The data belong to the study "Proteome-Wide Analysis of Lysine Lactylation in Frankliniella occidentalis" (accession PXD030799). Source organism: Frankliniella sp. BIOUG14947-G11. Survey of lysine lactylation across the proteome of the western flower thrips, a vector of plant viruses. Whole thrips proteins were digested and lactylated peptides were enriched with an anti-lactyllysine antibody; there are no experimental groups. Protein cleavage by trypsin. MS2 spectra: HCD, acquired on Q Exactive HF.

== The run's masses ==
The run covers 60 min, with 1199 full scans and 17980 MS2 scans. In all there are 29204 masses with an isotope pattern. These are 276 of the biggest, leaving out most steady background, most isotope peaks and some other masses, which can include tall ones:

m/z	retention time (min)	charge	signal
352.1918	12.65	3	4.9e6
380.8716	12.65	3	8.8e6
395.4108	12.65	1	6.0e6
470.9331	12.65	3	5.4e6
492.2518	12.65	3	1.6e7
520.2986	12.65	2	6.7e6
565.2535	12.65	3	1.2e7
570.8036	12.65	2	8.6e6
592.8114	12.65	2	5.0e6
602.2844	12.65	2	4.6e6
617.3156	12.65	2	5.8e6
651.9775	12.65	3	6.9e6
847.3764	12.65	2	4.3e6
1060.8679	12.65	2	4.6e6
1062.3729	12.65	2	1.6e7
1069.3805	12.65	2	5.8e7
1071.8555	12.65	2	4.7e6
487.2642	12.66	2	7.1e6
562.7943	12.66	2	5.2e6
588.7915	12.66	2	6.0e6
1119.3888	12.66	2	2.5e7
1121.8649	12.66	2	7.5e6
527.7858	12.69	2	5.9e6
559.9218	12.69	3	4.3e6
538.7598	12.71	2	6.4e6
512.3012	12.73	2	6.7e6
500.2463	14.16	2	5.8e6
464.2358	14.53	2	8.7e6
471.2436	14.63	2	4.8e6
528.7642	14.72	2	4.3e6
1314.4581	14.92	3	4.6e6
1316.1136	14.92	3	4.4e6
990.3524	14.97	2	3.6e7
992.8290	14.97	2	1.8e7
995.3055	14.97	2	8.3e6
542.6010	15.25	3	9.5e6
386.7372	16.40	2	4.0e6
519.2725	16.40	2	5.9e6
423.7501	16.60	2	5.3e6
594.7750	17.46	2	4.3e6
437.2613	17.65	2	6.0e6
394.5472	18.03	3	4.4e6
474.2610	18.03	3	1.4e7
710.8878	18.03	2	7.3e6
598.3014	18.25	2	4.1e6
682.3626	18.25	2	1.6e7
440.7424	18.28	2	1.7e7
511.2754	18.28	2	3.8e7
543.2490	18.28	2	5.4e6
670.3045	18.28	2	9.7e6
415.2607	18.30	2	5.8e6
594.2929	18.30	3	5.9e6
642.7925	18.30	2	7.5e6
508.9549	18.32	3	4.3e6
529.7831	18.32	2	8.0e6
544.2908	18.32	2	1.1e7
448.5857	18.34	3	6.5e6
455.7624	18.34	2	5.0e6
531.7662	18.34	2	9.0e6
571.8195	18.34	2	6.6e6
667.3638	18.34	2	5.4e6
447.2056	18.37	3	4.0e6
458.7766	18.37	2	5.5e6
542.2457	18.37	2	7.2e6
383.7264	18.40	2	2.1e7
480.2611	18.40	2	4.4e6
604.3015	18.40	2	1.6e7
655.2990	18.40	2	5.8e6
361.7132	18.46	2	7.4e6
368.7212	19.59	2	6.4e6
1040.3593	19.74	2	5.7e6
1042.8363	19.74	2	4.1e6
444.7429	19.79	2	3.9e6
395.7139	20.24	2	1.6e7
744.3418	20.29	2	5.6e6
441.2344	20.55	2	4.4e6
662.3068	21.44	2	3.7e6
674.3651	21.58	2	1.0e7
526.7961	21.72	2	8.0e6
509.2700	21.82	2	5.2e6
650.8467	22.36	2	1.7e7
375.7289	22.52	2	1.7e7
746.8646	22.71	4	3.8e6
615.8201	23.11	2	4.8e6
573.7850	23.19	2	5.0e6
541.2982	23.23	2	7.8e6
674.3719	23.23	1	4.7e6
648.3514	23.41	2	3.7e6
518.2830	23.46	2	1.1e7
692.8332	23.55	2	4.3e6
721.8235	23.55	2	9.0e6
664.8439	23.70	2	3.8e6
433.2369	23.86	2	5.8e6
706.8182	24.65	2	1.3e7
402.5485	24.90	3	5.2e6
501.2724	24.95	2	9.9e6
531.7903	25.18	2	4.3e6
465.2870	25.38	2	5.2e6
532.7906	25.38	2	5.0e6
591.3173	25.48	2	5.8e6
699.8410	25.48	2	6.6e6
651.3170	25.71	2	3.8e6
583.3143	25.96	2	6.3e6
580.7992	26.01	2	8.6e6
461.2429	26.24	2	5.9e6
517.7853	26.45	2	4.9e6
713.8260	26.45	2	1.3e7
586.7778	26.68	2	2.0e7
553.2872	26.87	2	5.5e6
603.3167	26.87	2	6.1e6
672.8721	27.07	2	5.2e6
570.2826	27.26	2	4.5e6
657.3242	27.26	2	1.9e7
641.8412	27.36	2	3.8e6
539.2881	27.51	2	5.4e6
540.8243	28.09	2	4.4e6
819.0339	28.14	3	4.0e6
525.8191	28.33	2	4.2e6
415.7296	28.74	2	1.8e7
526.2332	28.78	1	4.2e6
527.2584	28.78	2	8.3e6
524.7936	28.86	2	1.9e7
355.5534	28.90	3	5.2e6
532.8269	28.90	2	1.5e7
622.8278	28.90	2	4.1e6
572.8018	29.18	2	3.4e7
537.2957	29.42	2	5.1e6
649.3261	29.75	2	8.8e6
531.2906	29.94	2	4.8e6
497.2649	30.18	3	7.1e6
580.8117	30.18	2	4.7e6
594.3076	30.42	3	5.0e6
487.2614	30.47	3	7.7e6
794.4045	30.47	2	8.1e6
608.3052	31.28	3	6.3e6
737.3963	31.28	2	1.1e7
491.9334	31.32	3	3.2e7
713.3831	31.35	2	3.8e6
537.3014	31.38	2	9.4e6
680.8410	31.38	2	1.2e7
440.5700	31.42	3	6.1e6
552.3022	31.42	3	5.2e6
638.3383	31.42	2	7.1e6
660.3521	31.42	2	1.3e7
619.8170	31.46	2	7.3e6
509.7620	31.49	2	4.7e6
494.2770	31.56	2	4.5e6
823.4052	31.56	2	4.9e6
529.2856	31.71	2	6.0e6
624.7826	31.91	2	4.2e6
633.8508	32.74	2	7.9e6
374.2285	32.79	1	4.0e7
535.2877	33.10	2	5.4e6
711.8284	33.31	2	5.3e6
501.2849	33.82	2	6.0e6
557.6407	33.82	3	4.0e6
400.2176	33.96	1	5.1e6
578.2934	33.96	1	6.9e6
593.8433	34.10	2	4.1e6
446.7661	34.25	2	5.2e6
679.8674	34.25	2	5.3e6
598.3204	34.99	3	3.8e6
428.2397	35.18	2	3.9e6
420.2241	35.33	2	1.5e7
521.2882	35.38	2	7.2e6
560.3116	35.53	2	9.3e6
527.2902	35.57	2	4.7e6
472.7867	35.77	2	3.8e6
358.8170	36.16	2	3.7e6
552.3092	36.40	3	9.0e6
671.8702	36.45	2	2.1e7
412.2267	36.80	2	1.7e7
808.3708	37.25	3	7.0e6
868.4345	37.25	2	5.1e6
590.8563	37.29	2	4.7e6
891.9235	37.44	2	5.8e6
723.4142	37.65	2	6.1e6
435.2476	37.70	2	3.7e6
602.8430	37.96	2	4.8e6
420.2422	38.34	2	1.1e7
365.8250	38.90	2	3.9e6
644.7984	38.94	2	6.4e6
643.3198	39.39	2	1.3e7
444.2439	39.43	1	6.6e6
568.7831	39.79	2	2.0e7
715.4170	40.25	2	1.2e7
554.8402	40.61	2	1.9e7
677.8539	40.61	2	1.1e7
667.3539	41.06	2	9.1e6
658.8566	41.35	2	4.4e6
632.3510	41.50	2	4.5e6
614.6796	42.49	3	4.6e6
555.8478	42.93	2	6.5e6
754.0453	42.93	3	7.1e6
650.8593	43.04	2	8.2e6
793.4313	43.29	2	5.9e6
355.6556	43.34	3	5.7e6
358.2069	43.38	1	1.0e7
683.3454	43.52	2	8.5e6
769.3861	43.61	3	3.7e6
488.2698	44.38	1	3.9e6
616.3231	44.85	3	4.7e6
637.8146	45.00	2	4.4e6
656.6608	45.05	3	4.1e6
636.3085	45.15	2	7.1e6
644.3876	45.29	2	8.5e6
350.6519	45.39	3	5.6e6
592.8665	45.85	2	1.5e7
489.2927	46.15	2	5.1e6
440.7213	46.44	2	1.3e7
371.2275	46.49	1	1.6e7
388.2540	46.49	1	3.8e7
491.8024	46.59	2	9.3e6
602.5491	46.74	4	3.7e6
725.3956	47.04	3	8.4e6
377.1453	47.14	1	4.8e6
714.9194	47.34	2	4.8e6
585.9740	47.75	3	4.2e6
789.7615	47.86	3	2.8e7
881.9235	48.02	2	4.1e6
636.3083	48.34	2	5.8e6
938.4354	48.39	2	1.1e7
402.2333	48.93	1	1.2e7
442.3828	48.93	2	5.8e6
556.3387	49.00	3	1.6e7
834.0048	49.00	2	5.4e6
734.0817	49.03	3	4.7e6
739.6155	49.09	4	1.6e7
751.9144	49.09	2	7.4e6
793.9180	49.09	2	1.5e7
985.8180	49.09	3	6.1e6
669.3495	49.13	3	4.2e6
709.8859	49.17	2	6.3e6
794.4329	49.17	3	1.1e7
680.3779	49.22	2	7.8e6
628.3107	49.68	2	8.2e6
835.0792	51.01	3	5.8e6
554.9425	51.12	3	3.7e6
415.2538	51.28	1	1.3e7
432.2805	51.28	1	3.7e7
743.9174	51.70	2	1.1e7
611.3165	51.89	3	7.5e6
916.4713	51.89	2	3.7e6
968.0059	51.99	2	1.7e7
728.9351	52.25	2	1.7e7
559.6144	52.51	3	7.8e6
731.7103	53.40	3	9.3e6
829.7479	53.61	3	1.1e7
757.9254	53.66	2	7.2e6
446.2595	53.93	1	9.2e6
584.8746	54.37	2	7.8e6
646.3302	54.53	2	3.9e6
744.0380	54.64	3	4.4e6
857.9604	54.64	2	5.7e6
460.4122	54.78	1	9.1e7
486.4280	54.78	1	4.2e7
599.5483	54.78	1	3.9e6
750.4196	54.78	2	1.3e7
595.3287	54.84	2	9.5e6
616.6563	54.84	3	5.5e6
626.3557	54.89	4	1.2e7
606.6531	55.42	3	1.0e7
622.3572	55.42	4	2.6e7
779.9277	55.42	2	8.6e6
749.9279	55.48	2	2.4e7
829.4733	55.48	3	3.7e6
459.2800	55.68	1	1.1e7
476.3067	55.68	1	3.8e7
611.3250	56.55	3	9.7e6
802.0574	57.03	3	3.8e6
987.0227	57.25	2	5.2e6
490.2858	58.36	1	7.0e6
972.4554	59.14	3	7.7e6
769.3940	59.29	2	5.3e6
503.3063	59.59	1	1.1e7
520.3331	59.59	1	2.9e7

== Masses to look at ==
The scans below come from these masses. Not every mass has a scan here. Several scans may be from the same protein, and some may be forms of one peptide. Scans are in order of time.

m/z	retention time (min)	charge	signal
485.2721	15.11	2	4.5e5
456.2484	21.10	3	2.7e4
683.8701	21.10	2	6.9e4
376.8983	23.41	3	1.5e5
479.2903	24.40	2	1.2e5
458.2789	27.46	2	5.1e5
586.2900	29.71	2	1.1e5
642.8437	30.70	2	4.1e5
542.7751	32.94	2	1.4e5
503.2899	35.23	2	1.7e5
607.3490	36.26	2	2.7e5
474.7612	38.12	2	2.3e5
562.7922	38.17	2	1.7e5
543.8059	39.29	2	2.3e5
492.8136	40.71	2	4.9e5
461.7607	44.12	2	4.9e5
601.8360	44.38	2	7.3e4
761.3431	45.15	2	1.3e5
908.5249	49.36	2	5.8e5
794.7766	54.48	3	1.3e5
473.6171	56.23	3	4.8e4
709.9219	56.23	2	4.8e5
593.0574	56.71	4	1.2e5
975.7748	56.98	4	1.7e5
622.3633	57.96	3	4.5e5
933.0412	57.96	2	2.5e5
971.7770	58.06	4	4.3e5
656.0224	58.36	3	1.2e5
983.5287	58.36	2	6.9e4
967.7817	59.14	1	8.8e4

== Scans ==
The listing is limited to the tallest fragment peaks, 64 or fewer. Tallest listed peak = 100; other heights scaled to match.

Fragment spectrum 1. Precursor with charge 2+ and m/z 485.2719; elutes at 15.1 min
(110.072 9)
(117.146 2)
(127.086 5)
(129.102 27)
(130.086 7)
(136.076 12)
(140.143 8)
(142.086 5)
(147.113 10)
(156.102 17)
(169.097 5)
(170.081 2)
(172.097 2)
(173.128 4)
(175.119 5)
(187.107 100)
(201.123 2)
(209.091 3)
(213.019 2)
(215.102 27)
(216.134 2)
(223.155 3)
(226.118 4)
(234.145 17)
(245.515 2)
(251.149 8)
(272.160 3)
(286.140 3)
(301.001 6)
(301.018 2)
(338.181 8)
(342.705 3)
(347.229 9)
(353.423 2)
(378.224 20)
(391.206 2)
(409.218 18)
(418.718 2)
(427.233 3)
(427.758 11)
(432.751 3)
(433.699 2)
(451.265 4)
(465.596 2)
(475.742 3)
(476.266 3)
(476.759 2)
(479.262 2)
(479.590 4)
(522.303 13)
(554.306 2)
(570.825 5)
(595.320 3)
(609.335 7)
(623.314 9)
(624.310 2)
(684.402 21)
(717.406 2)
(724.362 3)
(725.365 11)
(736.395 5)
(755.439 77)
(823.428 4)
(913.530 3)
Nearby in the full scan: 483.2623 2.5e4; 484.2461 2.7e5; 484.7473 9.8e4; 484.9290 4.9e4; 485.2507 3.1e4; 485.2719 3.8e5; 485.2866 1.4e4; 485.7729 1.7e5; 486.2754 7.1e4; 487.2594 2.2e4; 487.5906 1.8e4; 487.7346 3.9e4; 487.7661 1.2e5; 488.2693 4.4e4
Fragment assignments:
- y1 +K, 147.11
- y2 +S, 234.15
- y3 +I, 347.23
- y5 +K[Lactyl]H, 684.40
- y5++, 342.71
- y6 +A, 755.44
- y6++, 378.22
- y7++ +V, 427.76
- b2 +DV, 215.10
- b3 +A, 286.14
- b5 +K[Lactyl]H, 623.31
- b6 +I, 736.40
- b7 +S, 823.43
- y1-H2O, 129.10
- y1-NH3, 130.09
- y2-H2O, 216.13
- a2, 187.11
- a5, 595.32
- parent-H2O++, 476.27
- parent-NH3++, 476.76
- int(IS-CO), 173.13
- int(IS), 201.12
- int(HI-CO), 223.16
- int(HI), 251.15
- int(AK[Lactyl]), 272.16
- int(K[Lactyl]H), 338.18
- int(AK[Lactyl]H), 409.22
- int(K[Lactyl]HI), 451.27
- int(AK[Lactyl]HI), 522.30
- immonium H, 110.07
Potential peptides:
1) DVAK[Lactyl]HISK - 90%

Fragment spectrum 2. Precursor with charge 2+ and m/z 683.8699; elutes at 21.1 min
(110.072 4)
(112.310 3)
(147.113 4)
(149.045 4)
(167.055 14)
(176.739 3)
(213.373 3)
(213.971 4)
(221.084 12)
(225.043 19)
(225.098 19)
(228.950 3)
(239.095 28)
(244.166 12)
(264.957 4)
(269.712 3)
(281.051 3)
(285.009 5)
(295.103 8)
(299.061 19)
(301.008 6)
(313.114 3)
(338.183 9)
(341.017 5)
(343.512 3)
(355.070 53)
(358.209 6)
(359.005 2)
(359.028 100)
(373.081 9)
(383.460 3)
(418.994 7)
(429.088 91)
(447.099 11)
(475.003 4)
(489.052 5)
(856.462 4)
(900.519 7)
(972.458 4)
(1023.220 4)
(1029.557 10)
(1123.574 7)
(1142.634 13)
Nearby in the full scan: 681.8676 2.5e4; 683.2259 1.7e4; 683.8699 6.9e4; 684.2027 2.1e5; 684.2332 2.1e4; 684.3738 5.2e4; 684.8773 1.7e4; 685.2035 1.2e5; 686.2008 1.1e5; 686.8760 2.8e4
Fragment assignments:
- y1 +K, 147.11
- y2 +P, 244.17
- y3 +N, 358.21
- y8, 900.52
- y9 +E, 1029.56
- y10 +L, 1142.63
- b2 +SH, 225.10
- b3 +L, 338.18
- b10, 1123.57
- immonium H, 110.07
Potential peptides:
1) SHLEGK[Lactyl]TAINPK - 85%

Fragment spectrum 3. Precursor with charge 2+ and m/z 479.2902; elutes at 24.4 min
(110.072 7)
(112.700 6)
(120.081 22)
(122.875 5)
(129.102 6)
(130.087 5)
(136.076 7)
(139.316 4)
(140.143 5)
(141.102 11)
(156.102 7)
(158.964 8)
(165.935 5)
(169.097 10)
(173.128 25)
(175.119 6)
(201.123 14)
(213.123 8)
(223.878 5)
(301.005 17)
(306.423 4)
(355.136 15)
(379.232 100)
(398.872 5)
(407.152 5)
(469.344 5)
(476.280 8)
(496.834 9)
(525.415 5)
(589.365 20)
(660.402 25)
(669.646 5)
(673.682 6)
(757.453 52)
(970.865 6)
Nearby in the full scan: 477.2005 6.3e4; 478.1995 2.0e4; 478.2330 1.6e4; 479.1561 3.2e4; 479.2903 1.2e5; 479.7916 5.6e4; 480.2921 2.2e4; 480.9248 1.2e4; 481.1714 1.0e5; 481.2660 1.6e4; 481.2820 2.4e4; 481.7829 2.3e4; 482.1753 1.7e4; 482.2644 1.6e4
Fragment assignments:
- y1 +R, 175.12
- y3 +K[Lactyl]T, 476.28
- y4 +L, 589.37
- y5 +A, 660.40
- y6 +P, 757.45
- y6++, 379.23
- b2 +VT, 201.12
- a2, 173.13
- int(PA-CO), 141.10
- int(PA), 169.10
Potential peptides:
1) VTPALK[Lactyl]TR - 90%

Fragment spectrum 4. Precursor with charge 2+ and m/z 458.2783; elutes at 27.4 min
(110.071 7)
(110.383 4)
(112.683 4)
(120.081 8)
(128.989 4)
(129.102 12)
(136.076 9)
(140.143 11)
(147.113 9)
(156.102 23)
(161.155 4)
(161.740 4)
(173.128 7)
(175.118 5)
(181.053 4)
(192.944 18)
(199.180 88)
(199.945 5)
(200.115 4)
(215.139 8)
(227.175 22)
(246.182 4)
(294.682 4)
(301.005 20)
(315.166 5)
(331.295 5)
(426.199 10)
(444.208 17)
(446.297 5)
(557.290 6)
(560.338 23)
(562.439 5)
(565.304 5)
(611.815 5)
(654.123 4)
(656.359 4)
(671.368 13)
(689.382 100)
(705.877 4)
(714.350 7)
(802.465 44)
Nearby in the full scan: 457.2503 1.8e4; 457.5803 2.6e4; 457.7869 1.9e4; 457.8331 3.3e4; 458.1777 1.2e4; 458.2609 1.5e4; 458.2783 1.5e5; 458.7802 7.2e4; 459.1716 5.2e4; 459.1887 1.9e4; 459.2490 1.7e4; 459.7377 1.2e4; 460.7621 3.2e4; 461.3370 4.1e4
Fragment assignments:
- y1 +K, 147.11
- y2 +V, 246.18
- y3 +K[Lactyl], 446.30
- y4 +N, 560.34
- y5 +E, 689.38
- y6 +L, 802.47
- b2 +LL, 227.18
- y1-H2O, 129.10
- y5-H2O, 671.37
- a2, 199.18
- int(NK[Lactyl]), 315.17
- int(ENK[Lactyl]-H2O), 426.20
- int(ENK[Lactyl]), 444.21
- int(LENK[Lactyl]), 557.29
Potential peptides:
1) LLENK[Lactyl]VK - 90%

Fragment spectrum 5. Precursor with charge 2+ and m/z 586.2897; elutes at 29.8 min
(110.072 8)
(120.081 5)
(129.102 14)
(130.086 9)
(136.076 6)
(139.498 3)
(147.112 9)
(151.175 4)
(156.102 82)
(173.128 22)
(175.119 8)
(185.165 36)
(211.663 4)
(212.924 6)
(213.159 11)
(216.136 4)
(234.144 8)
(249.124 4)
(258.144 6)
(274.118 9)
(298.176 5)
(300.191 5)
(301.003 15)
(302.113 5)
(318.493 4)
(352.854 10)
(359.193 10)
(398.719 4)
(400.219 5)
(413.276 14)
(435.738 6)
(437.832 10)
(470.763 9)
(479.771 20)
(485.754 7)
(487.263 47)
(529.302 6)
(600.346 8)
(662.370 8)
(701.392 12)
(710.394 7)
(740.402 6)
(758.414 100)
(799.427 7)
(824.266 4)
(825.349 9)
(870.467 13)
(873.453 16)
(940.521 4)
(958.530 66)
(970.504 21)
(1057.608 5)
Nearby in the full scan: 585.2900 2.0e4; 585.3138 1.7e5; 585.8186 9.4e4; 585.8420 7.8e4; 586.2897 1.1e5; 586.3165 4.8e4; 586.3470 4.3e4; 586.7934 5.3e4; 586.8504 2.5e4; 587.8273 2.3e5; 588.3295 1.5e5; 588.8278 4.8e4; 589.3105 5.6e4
Fragment assignments:
- y1 +K, 147.11
- y2 +S, 234.14
- y5 +K[Lactyl]DI, 662.37
- y6 +H, 799.43
- y6++, 400.22
- y7 +A, 870.47
- y7++, 435.74
- b2 +DW, 302.11
- b6, 825.35
- y1-H2O, 129.10
- y1-NH3, 130.09
- y2-H2O, 216.14
- a2, 274.12
- immonium H, 110.07
Potential peptides:
1) DWAHK[Lactyl]DISK - 40%

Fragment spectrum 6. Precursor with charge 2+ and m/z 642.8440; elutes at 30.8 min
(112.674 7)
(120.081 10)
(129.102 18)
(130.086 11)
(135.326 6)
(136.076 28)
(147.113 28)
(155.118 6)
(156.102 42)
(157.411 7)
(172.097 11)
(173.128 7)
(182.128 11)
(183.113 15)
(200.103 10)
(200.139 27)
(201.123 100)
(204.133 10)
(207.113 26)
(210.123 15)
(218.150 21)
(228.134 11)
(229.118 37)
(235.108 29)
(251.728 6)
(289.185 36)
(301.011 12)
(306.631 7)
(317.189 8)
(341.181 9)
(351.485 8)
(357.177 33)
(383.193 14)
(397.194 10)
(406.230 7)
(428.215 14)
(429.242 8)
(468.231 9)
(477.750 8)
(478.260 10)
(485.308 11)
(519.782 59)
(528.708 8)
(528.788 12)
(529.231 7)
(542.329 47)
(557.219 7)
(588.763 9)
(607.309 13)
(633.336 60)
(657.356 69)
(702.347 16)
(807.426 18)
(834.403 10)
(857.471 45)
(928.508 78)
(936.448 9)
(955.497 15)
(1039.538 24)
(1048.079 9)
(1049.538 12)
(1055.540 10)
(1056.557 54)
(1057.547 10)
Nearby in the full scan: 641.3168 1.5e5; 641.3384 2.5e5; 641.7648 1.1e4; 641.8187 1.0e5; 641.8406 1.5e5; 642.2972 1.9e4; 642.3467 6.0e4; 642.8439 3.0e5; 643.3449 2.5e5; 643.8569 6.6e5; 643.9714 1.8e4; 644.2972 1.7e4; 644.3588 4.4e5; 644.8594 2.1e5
Fragment assignments:
- y1 +K, 147.11
- y2 +A, 218.15
- y3 +A, 289.19
- y5 +PV, 485.31
- y6 +G, 542.33
- y7 +D, 657.36
- y8 +K[Lactyl], 857.47
- y8++, 429.24
- y9 +A, 928.51
- y10++ +Q, 528.79
- b2 +DI, 229.12
- b3 +Q, 357.18
- b4 +A, 428.22
- y1-H2O, 129.10
- y1-NH3, 130.09
- y2-H2O, 200.14
- y10-NH3, 1039.54
- y10-H2O++, 519.78
- a2, 201.12
- int(QA), 200.10
Potential peptides:
1) DIQAK[Lactyl]DGPVAAK - 90%

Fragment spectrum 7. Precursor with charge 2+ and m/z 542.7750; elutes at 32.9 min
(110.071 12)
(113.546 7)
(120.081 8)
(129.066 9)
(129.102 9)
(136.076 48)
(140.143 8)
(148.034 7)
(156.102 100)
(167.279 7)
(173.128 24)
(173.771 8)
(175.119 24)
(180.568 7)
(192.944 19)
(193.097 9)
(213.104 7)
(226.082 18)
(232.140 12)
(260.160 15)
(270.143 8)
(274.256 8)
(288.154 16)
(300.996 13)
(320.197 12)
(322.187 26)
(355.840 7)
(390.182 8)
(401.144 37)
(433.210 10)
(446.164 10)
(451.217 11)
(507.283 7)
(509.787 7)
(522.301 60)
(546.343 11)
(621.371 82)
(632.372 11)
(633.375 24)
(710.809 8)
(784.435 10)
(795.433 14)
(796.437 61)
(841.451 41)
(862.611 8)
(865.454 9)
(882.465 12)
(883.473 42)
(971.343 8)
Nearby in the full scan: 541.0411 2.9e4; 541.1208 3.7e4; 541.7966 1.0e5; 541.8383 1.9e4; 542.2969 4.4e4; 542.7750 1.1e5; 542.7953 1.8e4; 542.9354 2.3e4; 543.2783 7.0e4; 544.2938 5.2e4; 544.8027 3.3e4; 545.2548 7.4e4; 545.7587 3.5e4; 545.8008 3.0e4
Fragment assignments:
- y1 +R, 175.12
- y2 +F, 322.19
- y3 +K[Lactyl], 522.30
- y4 +V, 621.37
- y5 +Y, 784.44
- y6 +G, 841.45
- b2-H2O, 226.08
- b4-H2O, 446.16
- immonium F, 120.08
- immonium Y, 136.08
Potential peptides:
1) ENGYVK[Lactyl]FR - 90%

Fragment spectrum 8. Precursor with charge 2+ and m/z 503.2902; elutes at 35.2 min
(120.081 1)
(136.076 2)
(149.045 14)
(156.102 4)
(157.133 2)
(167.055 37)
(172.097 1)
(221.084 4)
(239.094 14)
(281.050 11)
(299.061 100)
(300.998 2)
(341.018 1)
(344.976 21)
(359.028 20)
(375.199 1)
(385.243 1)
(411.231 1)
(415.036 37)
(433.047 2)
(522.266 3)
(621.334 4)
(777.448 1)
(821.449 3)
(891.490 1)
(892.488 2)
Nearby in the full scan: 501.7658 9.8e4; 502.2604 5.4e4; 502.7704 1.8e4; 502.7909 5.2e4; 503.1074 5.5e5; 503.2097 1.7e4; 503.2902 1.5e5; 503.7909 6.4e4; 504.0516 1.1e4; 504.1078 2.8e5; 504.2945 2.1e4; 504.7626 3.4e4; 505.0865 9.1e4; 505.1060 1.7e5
Fragment assignments:
- y3 +AER, 375.20
- y4 +F, 522.27
- y5 +V, 621.33
- y6 +K[Lactyl], 821.45
- y6++, 411.23
- y7 +A, 892.49
- b3 +LAK[Lactyl], 385.24
- a2, 157.13
- immonium F, 120.08
Potential peptides:
1) LAK[Lactyl]VFAER - 40%

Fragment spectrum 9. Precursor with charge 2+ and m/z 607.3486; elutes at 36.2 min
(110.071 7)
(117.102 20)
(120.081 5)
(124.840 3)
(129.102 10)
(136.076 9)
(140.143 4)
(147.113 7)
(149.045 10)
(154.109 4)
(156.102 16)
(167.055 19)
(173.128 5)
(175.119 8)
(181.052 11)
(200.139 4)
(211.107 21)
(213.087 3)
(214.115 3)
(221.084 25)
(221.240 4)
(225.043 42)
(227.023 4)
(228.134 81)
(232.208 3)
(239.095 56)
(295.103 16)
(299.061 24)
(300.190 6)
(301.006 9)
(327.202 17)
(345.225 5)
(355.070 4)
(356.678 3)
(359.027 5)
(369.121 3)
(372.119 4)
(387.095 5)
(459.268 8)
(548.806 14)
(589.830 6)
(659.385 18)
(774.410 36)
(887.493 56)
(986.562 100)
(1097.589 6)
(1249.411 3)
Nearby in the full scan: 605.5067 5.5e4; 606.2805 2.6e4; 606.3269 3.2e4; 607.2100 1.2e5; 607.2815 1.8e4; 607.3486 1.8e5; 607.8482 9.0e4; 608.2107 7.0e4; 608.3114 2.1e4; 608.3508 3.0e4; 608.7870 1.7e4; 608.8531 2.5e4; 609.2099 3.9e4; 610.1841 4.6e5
Fragment assignments:
- y1 +R, 175.12
- y3 +GI, 345.23
- y4 +N, 459.27
- y5 +K[Lactyl], 659.39
- y6 +D, 774.41
- y7 +I, 887.49
- y8 +V, 986.56
- b2 +VQ, 228.13
- b3 +V, 327.20
- y9-NH3, 1097.59
- y9-H2O++, 548.81
- b2-NH3, 211.11
- a2, 200.14
Potential peptides:
1) VQVIDK[Lactyl]NGIR - 90%

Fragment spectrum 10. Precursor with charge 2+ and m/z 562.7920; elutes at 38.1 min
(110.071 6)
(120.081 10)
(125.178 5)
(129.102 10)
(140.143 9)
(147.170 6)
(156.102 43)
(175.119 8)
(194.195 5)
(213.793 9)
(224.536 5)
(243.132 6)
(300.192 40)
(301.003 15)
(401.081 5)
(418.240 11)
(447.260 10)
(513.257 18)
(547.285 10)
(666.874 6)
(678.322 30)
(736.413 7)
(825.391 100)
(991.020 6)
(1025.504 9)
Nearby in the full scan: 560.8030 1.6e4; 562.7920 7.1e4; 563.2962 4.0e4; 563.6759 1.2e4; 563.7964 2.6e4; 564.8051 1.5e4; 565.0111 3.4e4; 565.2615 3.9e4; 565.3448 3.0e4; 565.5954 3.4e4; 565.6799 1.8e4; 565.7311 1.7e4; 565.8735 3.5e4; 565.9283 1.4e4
Fragment assignments:
- y1 +R, 175.12
- y4 +GVS, 418.24
- y5 +E, 547.29
- y6 +M, 678.32
- y7 +F, 825.39
- y8 +K[Lactyl], 1025.50
- y8++, 513.26
- b2 +VK[Lactyl], 300.19
- b3 +F, 447.26
- immonium F, 120.08
Potential peptides:
1) VK[Lactyl]FMEGVSR - 90%

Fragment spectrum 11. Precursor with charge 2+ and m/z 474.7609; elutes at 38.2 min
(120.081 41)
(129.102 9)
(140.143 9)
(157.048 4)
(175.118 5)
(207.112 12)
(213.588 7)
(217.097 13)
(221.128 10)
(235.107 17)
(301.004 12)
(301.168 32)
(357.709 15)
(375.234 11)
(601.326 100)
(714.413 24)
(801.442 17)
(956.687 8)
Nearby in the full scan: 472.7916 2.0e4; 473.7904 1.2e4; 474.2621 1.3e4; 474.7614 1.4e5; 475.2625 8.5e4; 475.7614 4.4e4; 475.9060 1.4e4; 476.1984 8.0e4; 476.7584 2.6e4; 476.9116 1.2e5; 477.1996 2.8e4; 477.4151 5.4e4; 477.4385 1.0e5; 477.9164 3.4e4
Fragment assignments:
- y1 +R, 175.12
- y2 +K[Lactyl], 375.23
- y4 +PE, 601.33
- y4++, 301.17
- y5 +L, 714.41
- y5++, 357.71
- y6 +S, 801.44
- b2 +FS, 235.11
- b2-H2O, 217.10
- a2, 207.11
- immonium F, 120.08
Potential peptides:
1) FSLPEK[Lactyl]R - 90%

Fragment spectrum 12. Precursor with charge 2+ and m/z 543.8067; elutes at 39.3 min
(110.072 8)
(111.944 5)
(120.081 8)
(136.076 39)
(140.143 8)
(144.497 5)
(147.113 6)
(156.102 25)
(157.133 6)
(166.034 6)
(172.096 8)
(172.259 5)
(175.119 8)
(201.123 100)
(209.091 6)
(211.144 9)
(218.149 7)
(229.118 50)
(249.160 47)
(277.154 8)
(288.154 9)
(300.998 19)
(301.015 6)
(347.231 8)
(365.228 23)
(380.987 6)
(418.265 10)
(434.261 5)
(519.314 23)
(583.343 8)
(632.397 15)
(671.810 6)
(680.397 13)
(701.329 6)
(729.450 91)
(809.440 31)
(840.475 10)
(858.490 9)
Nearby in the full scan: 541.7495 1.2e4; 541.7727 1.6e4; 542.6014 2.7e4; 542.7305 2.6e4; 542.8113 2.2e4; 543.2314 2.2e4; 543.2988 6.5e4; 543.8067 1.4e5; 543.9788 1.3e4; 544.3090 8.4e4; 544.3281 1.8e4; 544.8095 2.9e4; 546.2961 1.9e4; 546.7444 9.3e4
Fragment assignments:
- y1 +K, 147.11
- y2 +K[Lactyl], 347.23
- y3 +A, 418.27
- y4 +T, 519.31
- y5 +L, 632.40
- y6 +P, 729.45
- y6++, 365.23
- y7 +E, 858.49
- b2 +DL, 229.12
- y7-H2O, 840.48
- a2, 201.12
- int(PL), 211.14
- int(PLTAK[Lactyl]), 583.34
Potential peptides:
1) DLEPLTAK[Lactyl]K - 85%

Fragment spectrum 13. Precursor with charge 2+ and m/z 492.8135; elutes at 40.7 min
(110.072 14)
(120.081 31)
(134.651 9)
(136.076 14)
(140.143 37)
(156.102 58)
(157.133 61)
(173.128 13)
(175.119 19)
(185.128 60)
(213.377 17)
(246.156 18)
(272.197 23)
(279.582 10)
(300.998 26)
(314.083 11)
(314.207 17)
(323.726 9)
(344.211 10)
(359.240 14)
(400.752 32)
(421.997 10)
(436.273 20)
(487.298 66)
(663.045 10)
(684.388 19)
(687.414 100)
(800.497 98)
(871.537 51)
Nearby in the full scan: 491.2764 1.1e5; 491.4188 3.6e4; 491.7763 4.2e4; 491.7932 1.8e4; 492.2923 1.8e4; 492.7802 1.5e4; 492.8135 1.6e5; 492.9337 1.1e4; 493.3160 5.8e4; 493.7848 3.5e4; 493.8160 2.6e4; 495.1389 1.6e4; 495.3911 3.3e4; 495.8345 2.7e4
Fragment assignments:
- y1 +R, 175.12
- y2 +A, 246.16
- y3 +L, 359.24
- y4 +Q, 487.30
- y5 +K[Lactyl], 687.41
- y5++, 344.21
- y6 +L, 800.50
- y6++, 400.75
- y7 +A, 871.54
- y7++, 436.27
- b2 +LA, 185.13
- a2, 157.13
- int(LK[Lactyl]), 314.21
Potential peptides:
1) LALK[Lactyl]QLAR - 90%

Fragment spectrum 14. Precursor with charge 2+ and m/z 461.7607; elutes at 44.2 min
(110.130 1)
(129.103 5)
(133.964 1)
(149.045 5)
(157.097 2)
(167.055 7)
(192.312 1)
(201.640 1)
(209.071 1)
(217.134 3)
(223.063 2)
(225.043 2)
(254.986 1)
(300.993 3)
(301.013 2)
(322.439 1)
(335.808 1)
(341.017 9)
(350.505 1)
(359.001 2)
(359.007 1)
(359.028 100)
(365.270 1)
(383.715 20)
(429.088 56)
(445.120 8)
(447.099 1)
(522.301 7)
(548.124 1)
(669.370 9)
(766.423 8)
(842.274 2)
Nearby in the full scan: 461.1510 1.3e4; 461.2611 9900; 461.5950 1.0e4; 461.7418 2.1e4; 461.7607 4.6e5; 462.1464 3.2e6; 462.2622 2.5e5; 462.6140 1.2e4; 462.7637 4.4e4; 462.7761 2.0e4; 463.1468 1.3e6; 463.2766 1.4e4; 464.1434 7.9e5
Fragment assignments:
- y3 +K[Lactyl]FR, 522.30
- y4 +F, 669.37
- y5 +P, 766.42
- y5++, 383.72
- b2 +GV, 157.10
- a2, 129.10
Potential peptides:
1) GVPFK[Lactyl]FR - 85%

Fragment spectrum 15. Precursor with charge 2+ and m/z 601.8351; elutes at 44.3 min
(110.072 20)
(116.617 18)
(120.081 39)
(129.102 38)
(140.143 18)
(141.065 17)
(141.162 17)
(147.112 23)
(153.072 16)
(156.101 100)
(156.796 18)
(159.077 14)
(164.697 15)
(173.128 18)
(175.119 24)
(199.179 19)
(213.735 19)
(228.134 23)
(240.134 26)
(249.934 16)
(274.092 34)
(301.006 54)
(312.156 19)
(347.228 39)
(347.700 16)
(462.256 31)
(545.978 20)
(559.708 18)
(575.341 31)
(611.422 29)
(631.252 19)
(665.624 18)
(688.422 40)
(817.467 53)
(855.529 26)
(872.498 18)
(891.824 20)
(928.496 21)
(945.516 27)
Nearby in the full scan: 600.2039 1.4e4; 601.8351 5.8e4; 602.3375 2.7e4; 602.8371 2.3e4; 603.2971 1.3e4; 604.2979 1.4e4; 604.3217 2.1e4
Fragment assignments:
- y1 +K, 147.11
- y2 +K[Lactyl], 347.23
- y3 +D, 462.26
- y4 +L, 575.34
- y5 +L, 688.42
- y6 +E, 817.47
- y7 +Q, 945.52
- b2 +GT, 159.08
- y1-H2O, 129.10
- y7-NH3, 928.50
- b2-H2O, 141.07
- b3-H2O, 240.13
Potential peptides:
1) GTVQELLDK[Lactyl]K - 90%

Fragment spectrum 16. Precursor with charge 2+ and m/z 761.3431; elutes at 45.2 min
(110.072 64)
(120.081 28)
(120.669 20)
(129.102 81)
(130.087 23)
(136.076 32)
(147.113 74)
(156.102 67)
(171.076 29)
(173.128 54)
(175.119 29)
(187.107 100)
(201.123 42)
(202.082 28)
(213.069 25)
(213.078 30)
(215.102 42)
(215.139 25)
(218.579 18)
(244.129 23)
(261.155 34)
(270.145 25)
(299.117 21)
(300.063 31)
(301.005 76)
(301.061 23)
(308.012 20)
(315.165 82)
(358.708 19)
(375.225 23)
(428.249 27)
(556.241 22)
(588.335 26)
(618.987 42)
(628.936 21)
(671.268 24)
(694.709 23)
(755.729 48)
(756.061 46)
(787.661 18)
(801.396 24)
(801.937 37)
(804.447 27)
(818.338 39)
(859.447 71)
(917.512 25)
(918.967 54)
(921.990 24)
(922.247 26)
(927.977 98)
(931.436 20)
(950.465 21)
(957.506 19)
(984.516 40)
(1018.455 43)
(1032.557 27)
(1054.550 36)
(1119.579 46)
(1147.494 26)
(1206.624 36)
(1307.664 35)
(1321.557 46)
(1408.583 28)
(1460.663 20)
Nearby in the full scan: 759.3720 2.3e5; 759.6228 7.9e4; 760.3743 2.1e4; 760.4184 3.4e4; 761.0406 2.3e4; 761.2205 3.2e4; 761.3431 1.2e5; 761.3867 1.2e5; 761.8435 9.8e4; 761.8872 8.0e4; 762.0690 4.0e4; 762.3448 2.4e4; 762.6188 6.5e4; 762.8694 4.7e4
Fragment assignments:
- y1 +K, 147.11
- y4 +DYM, 556.24
- y5 +D, 671.27
- y6 +F, 818.34
- y7 +K[Lactyl], 1018.46
- y8 +E, 1147.49
- y10 +SS, 1321.56
- y11 +S, 1408.58
- b2 +LS, 201.12
- y1-H2O, 129.10
- y1-NH3, 130.09
- b3-H2O, 270.15
- a2, 173.13
- immonium F, 120.08
- immonium Y, 136.08
Potential peptides:
1) LSSSEK[Lactyl]FDDYMK - 90%

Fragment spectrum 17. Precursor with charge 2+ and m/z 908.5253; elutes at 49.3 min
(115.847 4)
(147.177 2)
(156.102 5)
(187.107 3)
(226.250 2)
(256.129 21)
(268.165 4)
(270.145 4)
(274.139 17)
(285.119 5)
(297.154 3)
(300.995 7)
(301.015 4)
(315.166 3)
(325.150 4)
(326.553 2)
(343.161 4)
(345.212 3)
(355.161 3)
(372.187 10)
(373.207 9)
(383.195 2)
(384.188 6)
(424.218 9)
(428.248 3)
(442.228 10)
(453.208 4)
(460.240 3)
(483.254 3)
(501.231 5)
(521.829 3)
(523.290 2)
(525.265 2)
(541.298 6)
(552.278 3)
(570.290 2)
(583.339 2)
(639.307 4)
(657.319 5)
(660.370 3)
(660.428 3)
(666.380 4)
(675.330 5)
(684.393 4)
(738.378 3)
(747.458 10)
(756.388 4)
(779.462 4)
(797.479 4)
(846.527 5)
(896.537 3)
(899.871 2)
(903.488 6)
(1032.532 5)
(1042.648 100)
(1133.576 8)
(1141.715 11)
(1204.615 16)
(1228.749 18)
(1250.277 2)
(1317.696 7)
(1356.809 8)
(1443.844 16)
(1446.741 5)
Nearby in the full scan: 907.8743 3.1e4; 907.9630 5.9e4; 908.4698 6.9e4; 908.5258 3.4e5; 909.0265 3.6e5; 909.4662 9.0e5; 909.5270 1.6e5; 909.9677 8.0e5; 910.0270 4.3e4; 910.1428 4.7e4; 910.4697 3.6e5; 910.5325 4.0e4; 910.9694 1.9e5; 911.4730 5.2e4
Fragment assignments:
- y5, 660.43
- y6 +S, 747.46
- y7 +V, 846.53
- y9 +PV, 1042.65
- y9++, 521.83
- y10 +V, 1141.72
- y11 +S, 1228.75
- y12 +Q, 1356.81
- y13 +S, 1443.84
- b3 +SSV, 274.14
- b4 +V, 373.21
- b5 +S, 460.24
- b7 +QS, 675.33
- b3-H2O, 256.13
- b5-H2O, 442.23
- b6-H2O, 570.29
- b7-H2O, 657.32
- b8-H2O, 756.39
- a4, 345.21
- int(SV), 187.11
- int(VSQ-H2O), 297.15
- int(VSQ), 315.17
- int(PVVSK[Lactyl]T), 684.39
Potential peptides:
1) SSVVSQSVPVVSK[Lactyl]TIVK - 65%
2) SSVVSQSVPVVSKTIVK[Lactyl] - 25%

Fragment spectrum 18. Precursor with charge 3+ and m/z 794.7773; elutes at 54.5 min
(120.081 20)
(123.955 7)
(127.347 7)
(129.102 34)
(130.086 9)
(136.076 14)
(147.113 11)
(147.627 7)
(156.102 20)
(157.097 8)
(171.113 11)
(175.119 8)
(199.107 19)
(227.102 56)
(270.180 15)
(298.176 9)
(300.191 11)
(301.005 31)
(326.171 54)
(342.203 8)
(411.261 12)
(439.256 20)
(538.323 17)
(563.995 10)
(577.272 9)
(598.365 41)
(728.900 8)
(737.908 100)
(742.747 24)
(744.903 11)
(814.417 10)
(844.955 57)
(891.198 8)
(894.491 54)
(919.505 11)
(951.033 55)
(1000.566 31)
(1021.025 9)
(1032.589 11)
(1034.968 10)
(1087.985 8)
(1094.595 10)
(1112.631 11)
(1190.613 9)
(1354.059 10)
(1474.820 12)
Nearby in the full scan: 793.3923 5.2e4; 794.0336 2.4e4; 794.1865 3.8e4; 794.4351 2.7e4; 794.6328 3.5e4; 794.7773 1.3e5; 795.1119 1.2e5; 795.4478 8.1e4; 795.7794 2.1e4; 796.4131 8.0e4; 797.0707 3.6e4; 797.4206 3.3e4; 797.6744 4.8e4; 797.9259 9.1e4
Fragment assignments:
- y1 +R, 175.12
- y9, 1112.63
- y13, 1474.82
- y13++, 737.91
- y15++ +VD, 844.96
- y16++ +V, 894.49
- y17++ +I, 951.03
- y18++ +V, 1000.57
- y20+++ +PE, 742.75
- b2 +GV, 157.10
- y13-H2O++, 728.90
- a2, 129.10
- int(PE-CO), 199.11
- int(PE), 227.10
- int(TVP), 298.18
- int(VPE), 326.17
- int(EVI), 342.20
- int(PEVI), 439.26
- int(PEVIV), 538.32
Potential peptides:
1) GVPEVIVVDPAGHK[hydroxyisobutyryl]NTVPVNVR - 30%

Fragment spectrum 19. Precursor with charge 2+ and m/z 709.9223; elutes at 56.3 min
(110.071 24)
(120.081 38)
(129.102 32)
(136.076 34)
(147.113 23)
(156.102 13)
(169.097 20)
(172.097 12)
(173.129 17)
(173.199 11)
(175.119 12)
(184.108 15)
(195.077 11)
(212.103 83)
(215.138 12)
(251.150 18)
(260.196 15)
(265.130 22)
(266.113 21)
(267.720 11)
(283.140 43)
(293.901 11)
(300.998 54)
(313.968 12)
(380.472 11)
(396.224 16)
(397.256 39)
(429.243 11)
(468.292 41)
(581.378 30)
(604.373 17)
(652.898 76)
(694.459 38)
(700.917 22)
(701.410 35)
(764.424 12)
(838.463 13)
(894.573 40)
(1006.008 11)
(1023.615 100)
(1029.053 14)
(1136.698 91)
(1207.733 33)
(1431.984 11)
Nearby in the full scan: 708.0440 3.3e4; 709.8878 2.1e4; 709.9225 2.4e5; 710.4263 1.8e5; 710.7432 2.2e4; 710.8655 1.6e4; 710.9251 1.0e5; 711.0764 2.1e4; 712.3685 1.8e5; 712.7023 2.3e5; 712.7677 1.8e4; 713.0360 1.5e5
Fragment assignments:
- y1 +K, 147.11
- y2 +I, 260.20
- y3 +H, 397.26
- y4 +A, 468.29
- y5 +L, 581.38
- y6 +L, 694.46
- y7 +K[Lactyl], 894.57
- y8 +E, 1023.62
- y9 +L, 1136.70
- y10 +A, 1207.73
- y10++, 604.37
- y11++ +P, 652.90
- b2 +NP, 212.10
- b3 +A, 283.14
- b4 +L, 396.22
- b7 +EK[Lactyl]L, 838.46
- y1-H2O, 129.10
- b2-NH3, 195.08
- b3-H2O, 265.13
- b3-NH3, 266.11
- a2, 184.11
- parent-H2O++, 700.92
- parent-NH3++, 701.41
- int(PA), 169.10
- int(HI), 251.15
- immonium H, 110.07
Potential peptides:
1) NPALEK[Lactyl]LLAHIK - 90%

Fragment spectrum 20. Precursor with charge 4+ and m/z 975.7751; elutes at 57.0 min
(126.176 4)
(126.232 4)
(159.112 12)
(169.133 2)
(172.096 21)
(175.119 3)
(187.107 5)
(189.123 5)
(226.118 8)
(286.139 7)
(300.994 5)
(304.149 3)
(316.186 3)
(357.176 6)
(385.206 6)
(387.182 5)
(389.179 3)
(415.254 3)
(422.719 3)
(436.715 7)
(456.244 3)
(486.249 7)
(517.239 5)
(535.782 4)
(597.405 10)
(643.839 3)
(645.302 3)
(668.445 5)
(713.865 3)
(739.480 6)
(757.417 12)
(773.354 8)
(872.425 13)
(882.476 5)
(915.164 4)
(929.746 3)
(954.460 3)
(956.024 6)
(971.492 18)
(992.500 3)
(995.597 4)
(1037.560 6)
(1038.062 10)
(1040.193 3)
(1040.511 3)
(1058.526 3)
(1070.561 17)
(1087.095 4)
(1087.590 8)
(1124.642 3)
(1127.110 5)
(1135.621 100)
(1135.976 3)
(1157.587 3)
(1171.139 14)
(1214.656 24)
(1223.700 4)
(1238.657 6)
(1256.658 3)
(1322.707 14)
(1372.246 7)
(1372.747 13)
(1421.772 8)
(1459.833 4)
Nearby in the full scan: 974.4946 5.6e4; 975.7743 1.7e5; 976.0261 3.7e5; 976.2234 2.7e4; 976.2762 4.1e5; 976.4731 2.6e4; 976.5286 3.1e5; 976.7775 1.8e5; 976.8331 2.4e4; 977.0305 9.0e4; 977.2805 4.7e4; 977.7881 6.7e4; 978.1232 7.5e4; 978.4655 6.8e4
Fragment assignments:
- y1 +R, 175.12
- y5, 597.41
- y6 +A, 668.45
- y7 +A, 739.48
- y9 +QQ, 995.60
- y10 +E, 1124.64
- y11 +V, 1223.70
- y13 +HV, 1459.83
- y17++, 956.02
- y18++ +Y, 1037.56
- y19++ +V, 1087.10
- y20++ +P, 1135.62
- y20+++, 757.42
- y21++ +A, 1171.14
- y22++ +S, 1214.66
- b2 +SV, 187.11
- b9, 1058.53
- b10 +V, 1157.59
- b11 +V, 1256.66
- y20-NH3++, 1127.11
- b9-H2O, 1040.51
- b11-H2O, 1238.66
- a2, 159.11
- int(PQ), 226.12
- int(VEQ), 357.18
- int(PQY), 389.18
- int(VVEQ), 456.24
- int(PQYQ), 517.24
- int(PQYQQ), 645.30
- int(PQYQQQ), 773.35
- y18++ iso1, 1038.06
- y19++ iso1, 1087.59
Potential peptides:
1) SVPQYQQQVVVK[hydroxyisobutyryl]SAPVYSQVHHVVEQQAAPVLLR picked at isotope +2 - 85%

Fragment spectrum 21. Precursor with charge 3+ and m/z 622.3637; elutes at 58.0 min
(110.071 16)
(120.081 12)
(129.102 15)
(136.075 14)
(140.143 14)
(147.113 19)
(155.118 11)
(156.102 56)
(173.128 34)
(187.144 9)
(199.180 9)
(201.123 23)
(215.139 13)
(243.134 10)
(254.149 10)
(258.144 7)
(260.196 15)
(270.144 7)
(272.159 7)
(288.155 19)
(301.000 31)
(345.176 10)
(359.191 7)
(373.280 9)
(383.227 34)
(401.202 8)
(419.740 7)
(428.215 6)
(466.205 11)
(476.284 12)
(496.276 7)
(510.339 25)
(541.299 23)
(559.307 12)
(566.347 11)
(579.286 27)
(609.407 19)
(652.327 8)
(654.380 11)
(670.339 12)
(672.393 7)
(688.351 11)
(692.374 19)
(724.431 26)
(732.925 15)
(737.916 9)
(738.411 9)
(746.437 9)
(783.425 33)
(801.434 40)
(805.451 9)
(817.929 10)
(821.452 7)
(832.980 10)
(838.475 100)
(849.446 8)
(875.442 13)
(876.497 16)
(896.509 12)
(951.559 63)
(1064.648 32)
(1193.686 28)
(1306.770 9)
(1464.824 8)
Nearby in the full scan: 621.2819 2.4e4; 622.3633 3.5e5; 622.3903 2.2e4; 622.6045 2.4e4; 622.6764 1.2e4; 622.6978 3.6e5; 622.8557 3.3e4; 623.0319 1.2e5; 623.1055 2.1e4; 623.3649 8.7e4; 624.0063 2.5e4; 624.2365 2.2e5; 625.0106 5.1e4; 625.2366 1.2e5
Fragment assignments:
- y1 +K, 147.11
- y2 +L, 260.20
- y3 +I, 373.28
- y3++, 187.14
- y4 +H, 510.34
- y5 +V, 609.41
- y6 +D, 724.43
- y7 +N, 838.48
- y7++, 419.74
- y8 +I, 951.56
- y8++, 476.28
- y9 +I, 1064.65
- y10 +E, 1193.69
- y11 +I, 1306.77
- y13++ +GT, 732.93
- y14++ +K[Lactyl], 832.98
- y15++ +S, 876.50
- b2 +IS, 201.12
- b5 +K[Lactyl]GT, 559.31
- b6 +I, 672.39
- b7 +E, 801.43
- y1-H2O, 129.10
- y7-NH3, 821.45
- b3-H2O, 383.23
- b5-H2O, 541.30
- b6-H2O, 654.38
- b7-H2O, 783.43
- b8-H2O, 896.51
- a2, 173.13
- int(TI), 215.14
- int(IE), 243.13
- int(GTI-H2O), 254.15
- int(K[Lactyl]G), 258.14
- int(SK[Lactyl]-H2O), 270.14
- int(GTI), 272.16
- int(SK[Lactyl]), 288.16
- int(SK[Lactyl]G), 345.18
- int(K[Lactyl]GT), 359.19
- int(GTIE), 401.20
- int(NDVH), 466.21
- immonium H, 110.07
Potential peptides:
1) ISK[Lactyl]GTIEIINDVHILK - 90%

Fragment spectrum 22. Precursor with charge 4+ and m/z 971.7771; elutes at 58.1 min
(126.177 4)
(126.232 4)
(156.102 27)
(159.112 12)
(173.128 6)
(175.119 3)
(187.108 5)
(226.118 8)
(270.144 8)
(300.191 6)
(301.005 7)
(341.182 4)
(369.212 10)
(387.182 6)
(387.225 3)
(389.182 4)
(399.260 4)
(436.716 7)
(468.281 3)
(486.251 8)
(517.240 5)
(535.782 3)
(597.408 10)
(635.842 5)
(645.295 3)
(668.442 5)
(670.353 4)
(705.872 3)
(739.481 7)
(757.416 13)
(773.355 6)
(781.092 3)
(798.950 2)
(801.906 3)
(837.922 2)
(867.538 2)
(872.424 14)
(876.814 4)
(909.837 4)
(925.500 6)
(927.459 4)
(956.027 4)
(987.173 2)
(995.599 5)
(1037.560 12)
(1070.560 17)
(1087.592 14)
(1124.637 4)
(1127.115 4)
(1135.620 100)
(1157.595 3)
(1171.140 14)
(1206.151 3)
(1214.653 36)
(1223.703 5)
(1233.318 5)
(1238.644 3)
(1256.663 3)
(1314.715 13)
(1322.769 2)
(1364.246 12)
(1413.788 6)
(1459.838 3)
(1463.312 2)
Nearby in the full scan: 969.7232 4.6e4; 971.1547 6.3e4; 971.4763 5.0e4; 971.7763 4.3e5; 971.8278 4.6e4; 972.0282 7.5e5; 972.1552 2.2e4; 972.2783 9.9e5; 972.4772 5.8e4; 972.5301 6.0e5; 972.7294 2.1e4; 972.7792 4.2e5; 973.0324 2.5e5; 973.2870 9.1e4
Fragment assignments:
- y1 +R, 175.12
- y5, 597.41
- y6 +A, 668.44
- y7 +A, 739.48
- y8 +Q, 867.54
- y9 +Q, 995.60
- y10 +E, 1124.64
- y11 +V, 1223.70
- y12 +V, 1322.77
- y13 +H, 1459.84
- y14++ +H, 798.95
- y17++ +SQV, 956.03
- y18++ +Y, 1037.56
- y20++ +PV, 1135.62
- y20+++, 757.42
- y21++ +A, 1171.14
- y21+++, 781.09
- y22++ +S, 1214.65
- y23++ +K[Lactyl], 1314.72
- y23+++, 876.81
- y24++ +V, 1364.25
- y24+++, 909.84
- y25++ +V, 1413.79
- y26++ +V, 1463.31
- y32+++, 1233.32
- b2 +SV, 187.11
- b10, 1157.60
- b11 +V, 1256.66
- y20-NH3++, 1127.12
- y22-NH3++, 1206.15
- b11-H2O, 1238.64
- a2, 159.11
- int(PQ), 226.12
- int(VK[Lactyl]), 300.19
- int(VK[Lactyl]S-H2O), 369.21
- int(VK[Lactyl]S), 387.23
- int(PQY), 389.18
- int(VVK[Lactyl]), 399.26
- int(PQYQ), 517.24
- int(PQYQQ), 645.30
- int(PQYQQQ), 773.36
Potential peptides:
1) SVPQYQQQVVVK[Lactyl]SAPVYSQVHHVVEQQAAPVLLR - 90%

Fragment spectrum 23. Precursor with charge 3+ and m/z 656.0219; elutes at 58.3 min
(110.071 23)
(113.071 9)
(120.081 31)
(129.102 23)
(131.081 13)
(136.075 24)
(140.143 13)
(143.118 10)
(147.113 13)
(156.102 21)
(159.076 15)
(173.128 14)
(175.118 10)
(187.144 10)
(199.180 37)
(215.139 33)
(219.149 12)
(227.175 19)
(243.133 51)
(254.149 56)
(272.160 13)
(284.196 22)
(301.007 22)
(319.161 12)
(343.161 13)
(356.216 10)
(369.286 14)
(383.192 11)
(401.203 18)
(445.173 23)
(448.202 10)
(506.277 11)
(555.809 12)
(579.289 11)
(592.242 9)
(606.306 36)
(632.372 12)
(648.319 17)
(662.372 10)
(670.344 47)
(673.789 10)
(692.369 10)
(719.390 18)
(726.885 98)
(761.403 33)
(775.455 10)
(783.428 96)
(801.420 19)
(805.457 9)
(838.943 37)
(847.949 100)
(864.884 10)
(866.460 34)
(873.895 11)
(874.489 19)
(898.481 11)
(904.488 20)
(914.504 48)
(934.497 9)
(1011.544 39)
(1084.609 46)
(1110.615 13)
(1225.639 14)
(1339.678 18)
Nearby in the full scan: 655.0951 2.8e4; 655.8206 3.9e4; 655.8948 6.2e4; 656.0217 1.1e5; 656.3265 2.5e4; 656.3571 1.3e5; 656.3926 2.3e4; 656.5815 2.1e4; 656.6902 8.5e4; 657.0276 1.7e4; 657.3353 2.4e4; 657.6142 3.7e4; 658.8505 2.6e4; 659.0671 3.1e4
Fragment assignments:
- y1 +K, 147.11
- y3 +GD, 319.16
- y4 +E, 448.20
- y5 +K[Lactyl], 648.32
- y6 +L, 761.40
- y7 +I, 874.49
- y8 +H, 1011.54
- y8++, 506.28
- y9 +V, 1110.62
- y9++, 555.81
- y10 +D, 1225.64
- y11 +N, 1339.68
- y11++, 670.34
- y12++ +I, 726.89
- y13++ +I, 783.43
- y14++ +E, 847.95
- y15++ +I, 904.49
- b2 +GT, 159.08
- b3 +I, 272.16
- b4 +E, 401.20
- y1-H2O, 129.10
- y14-H2O++, 838.94
- b3-H2O, 254.15
- b4-H2O, 383.19
- a2, 131.08
- int(TI-CO), 187.14
- int(II-CO), 199.18
- int(TI), 215.14
- int(II), 227.18
- int(IE), 243.13
- int(IND), 343.16
- int(IEI), 356.22
- immonium H, 110.07
Potential peptides:
1) GTIEIINDVHILK[Lactyl]EGDK - 90%

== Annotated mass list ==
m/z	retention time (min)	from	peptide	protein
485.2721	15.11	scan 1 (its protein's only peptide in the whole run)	DVAK[Lactyl]HISK	Carnitine O-palmitoyltransferase 2, mitochondrial isoform X1 (A0A6J1SH28) (rests on one peptide)
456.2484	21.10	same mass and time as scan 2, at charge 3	SHLEGK[Lactyl]TAINPK	Ferrochelatase (A0A6J1SZC7)
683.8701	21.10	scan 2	SHLEGK[Lactyl]TAINPK	Ferrochelatase (A0A6J1SZC7)
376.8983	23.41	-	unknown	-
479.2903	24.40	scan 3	VTPALK[Lactyl]TR	Uncharacterized protein LOC113213289 (A0A9C6U697)
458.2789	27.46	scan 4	LLENK[Lactyl]VK	60S acidic ribosomal protein P0 (A0A6J1RW12)
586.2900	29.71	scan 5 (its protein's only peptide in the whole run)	DWAHK[Lactyl]DISK (only a guess)	glycogenin glucosyltransferase (A0A6J1SGN2), if the peptide is right (rests on one peptide)
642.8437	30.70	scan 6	DIQAK[Lactyl]DGPVAAK	Uncharacterized protein LOC113208077 (A0A6J1SN44)
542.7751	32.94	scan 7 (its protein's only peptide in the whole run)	ENGYVK[Lactyl]FR	Probable alpha-ketoglutarate-dependent hypophosphite dioxygenase (A0A6J1SE79) (rests on one peptide)
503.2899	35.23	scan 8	LAK[Lactyl]VFAER (only a guess)	Ferrochelatase (A0A6J1SZC7), if the peptide is right
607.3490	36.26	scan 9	VQVIDK[Lactyl]NGIR	Proteasome subunit beta (A0A6J1S9U4)
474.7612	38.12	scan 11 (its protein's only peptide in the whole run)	FSLPEK[Lactyl]R	Pyrimidodiazepine synthase (A0A6J1SQ89) (rests on one peptide)
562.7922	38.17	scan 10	VK[Lactyl]FMEGVSR	60S acidic ribosomal protein P0 (A0A6J1RW12)
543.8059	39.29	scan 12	DLEPLTAK[Lactyl]K	Proteasome subunit beta (A0A6J1S9U4)
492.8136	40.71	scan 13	LALK[Lactyl]QLAR	Uncharacterized protein LOC113213289 (A0A9C6U697)
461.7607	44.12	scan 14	GVPFK[Lactyl]FR	peptidylprolyl isomerase (A0A6J1TKD1)
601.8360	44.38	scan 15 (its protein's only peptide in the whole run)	GTVQELLDK[Lactyl]K	Protein Pixie (A0A6J1T0U4) (rests on one peptide)
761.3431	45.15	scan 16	LSSSEK[Lactyl]FDDYMK	Fatty acid-binding protein, muscle (A0A6J1RYX2)
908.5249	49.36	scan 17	SSVVSQSVPVVSK[Lactyl]TIVK (site uncertain)	Uncharacterized protein LOC113208077 (A0A6J1SN44)
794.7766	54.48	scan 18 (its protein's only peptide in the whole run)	GVPEVIVVDPAGHK[hydroxyisobutyryl]NTVPVNVR (only a guess)	Filamin-A (A0AAE1HHB2), if the peptide is right (rests on one peptide)
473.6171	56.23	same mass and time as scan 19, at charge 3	NPALEK[Lactyl]LLAHIK	60S acidic ribosomal protein P0 (A0A6J1RW12)
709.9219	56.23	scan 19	NPALEK[Lactyl]LLAHIK	60S acidic ribosomal protein P0 (A0A6J1RW12)
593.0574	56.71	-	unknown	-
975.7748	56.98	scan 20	SVPQYQQQVVVK[hydroxyisobutyryl]SAPVYSQVHHVVEQQAAPVLLR picked at isotope +2	Uncharacterized protein LOC113208077 (A0A6J1SN44)
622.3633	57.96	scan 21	ISK[Lactyl]GTIEIINDVHILK	60S acidic ribosomal protein P0 (A0A6J1RW12)
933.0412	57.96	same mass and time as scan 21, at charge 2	ISK[Lactyl]GTIEIINDVHILK	60S acidic ribosomal protein P0 (A0A6J1RW12)
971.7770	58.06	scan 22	SVPQYQQQVVVK[Lactyl]SAPVYSQVHHVVEQQAAPVLLR	Uncharacterized protein LOC113208077 (A0A6J1SN44)
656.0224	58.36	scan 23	GTIEIINDVHILK[Lactyl]EGDK	60S acidic ribosomal protein P0 (A0A6J1RW12)
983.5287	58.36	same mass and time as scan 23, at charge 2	GTIEIINDVHILK[Lactyl]EGDK	60S acidic ribosomal protein P0 (A0A6J1RW12)
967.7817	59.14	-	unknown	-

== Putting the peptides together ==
- Scans 3 and 13: 2 peptides of Uncharacterized protein LOC113213289 (LOC113213289, A0A9C6U697, Frankliniella occidentalis). These scans cover residues 80-87 and 322-329 of its 366 residues.
- Scans 4, 10, 19, 21 and 23: 5 peptides of 60S acidic ribosomal protein P0 (LOC113202923, A0A6J1RW12, Frankliniella occidentalis). These scans cover residues 72-83, 102-108, 147-166 and 213-221 of its 314 residues.
- Scans 6, 17, 20 and 22: 3 peptides of Uncharacterized protein LOC113208077 (LOC113208077, A0A6J1SN44, Frankliniella occidentalis). These scans cover residues 56-72, 101-134 and 227-238 of its 301 residues.
- Scans 9 and 12: 2 peptides of Proteasome subunit beta (LOC113206116, A0A6J1S9U4, Frankliniella occidentalis). These scans cover residues 181-199 of its 204 residues.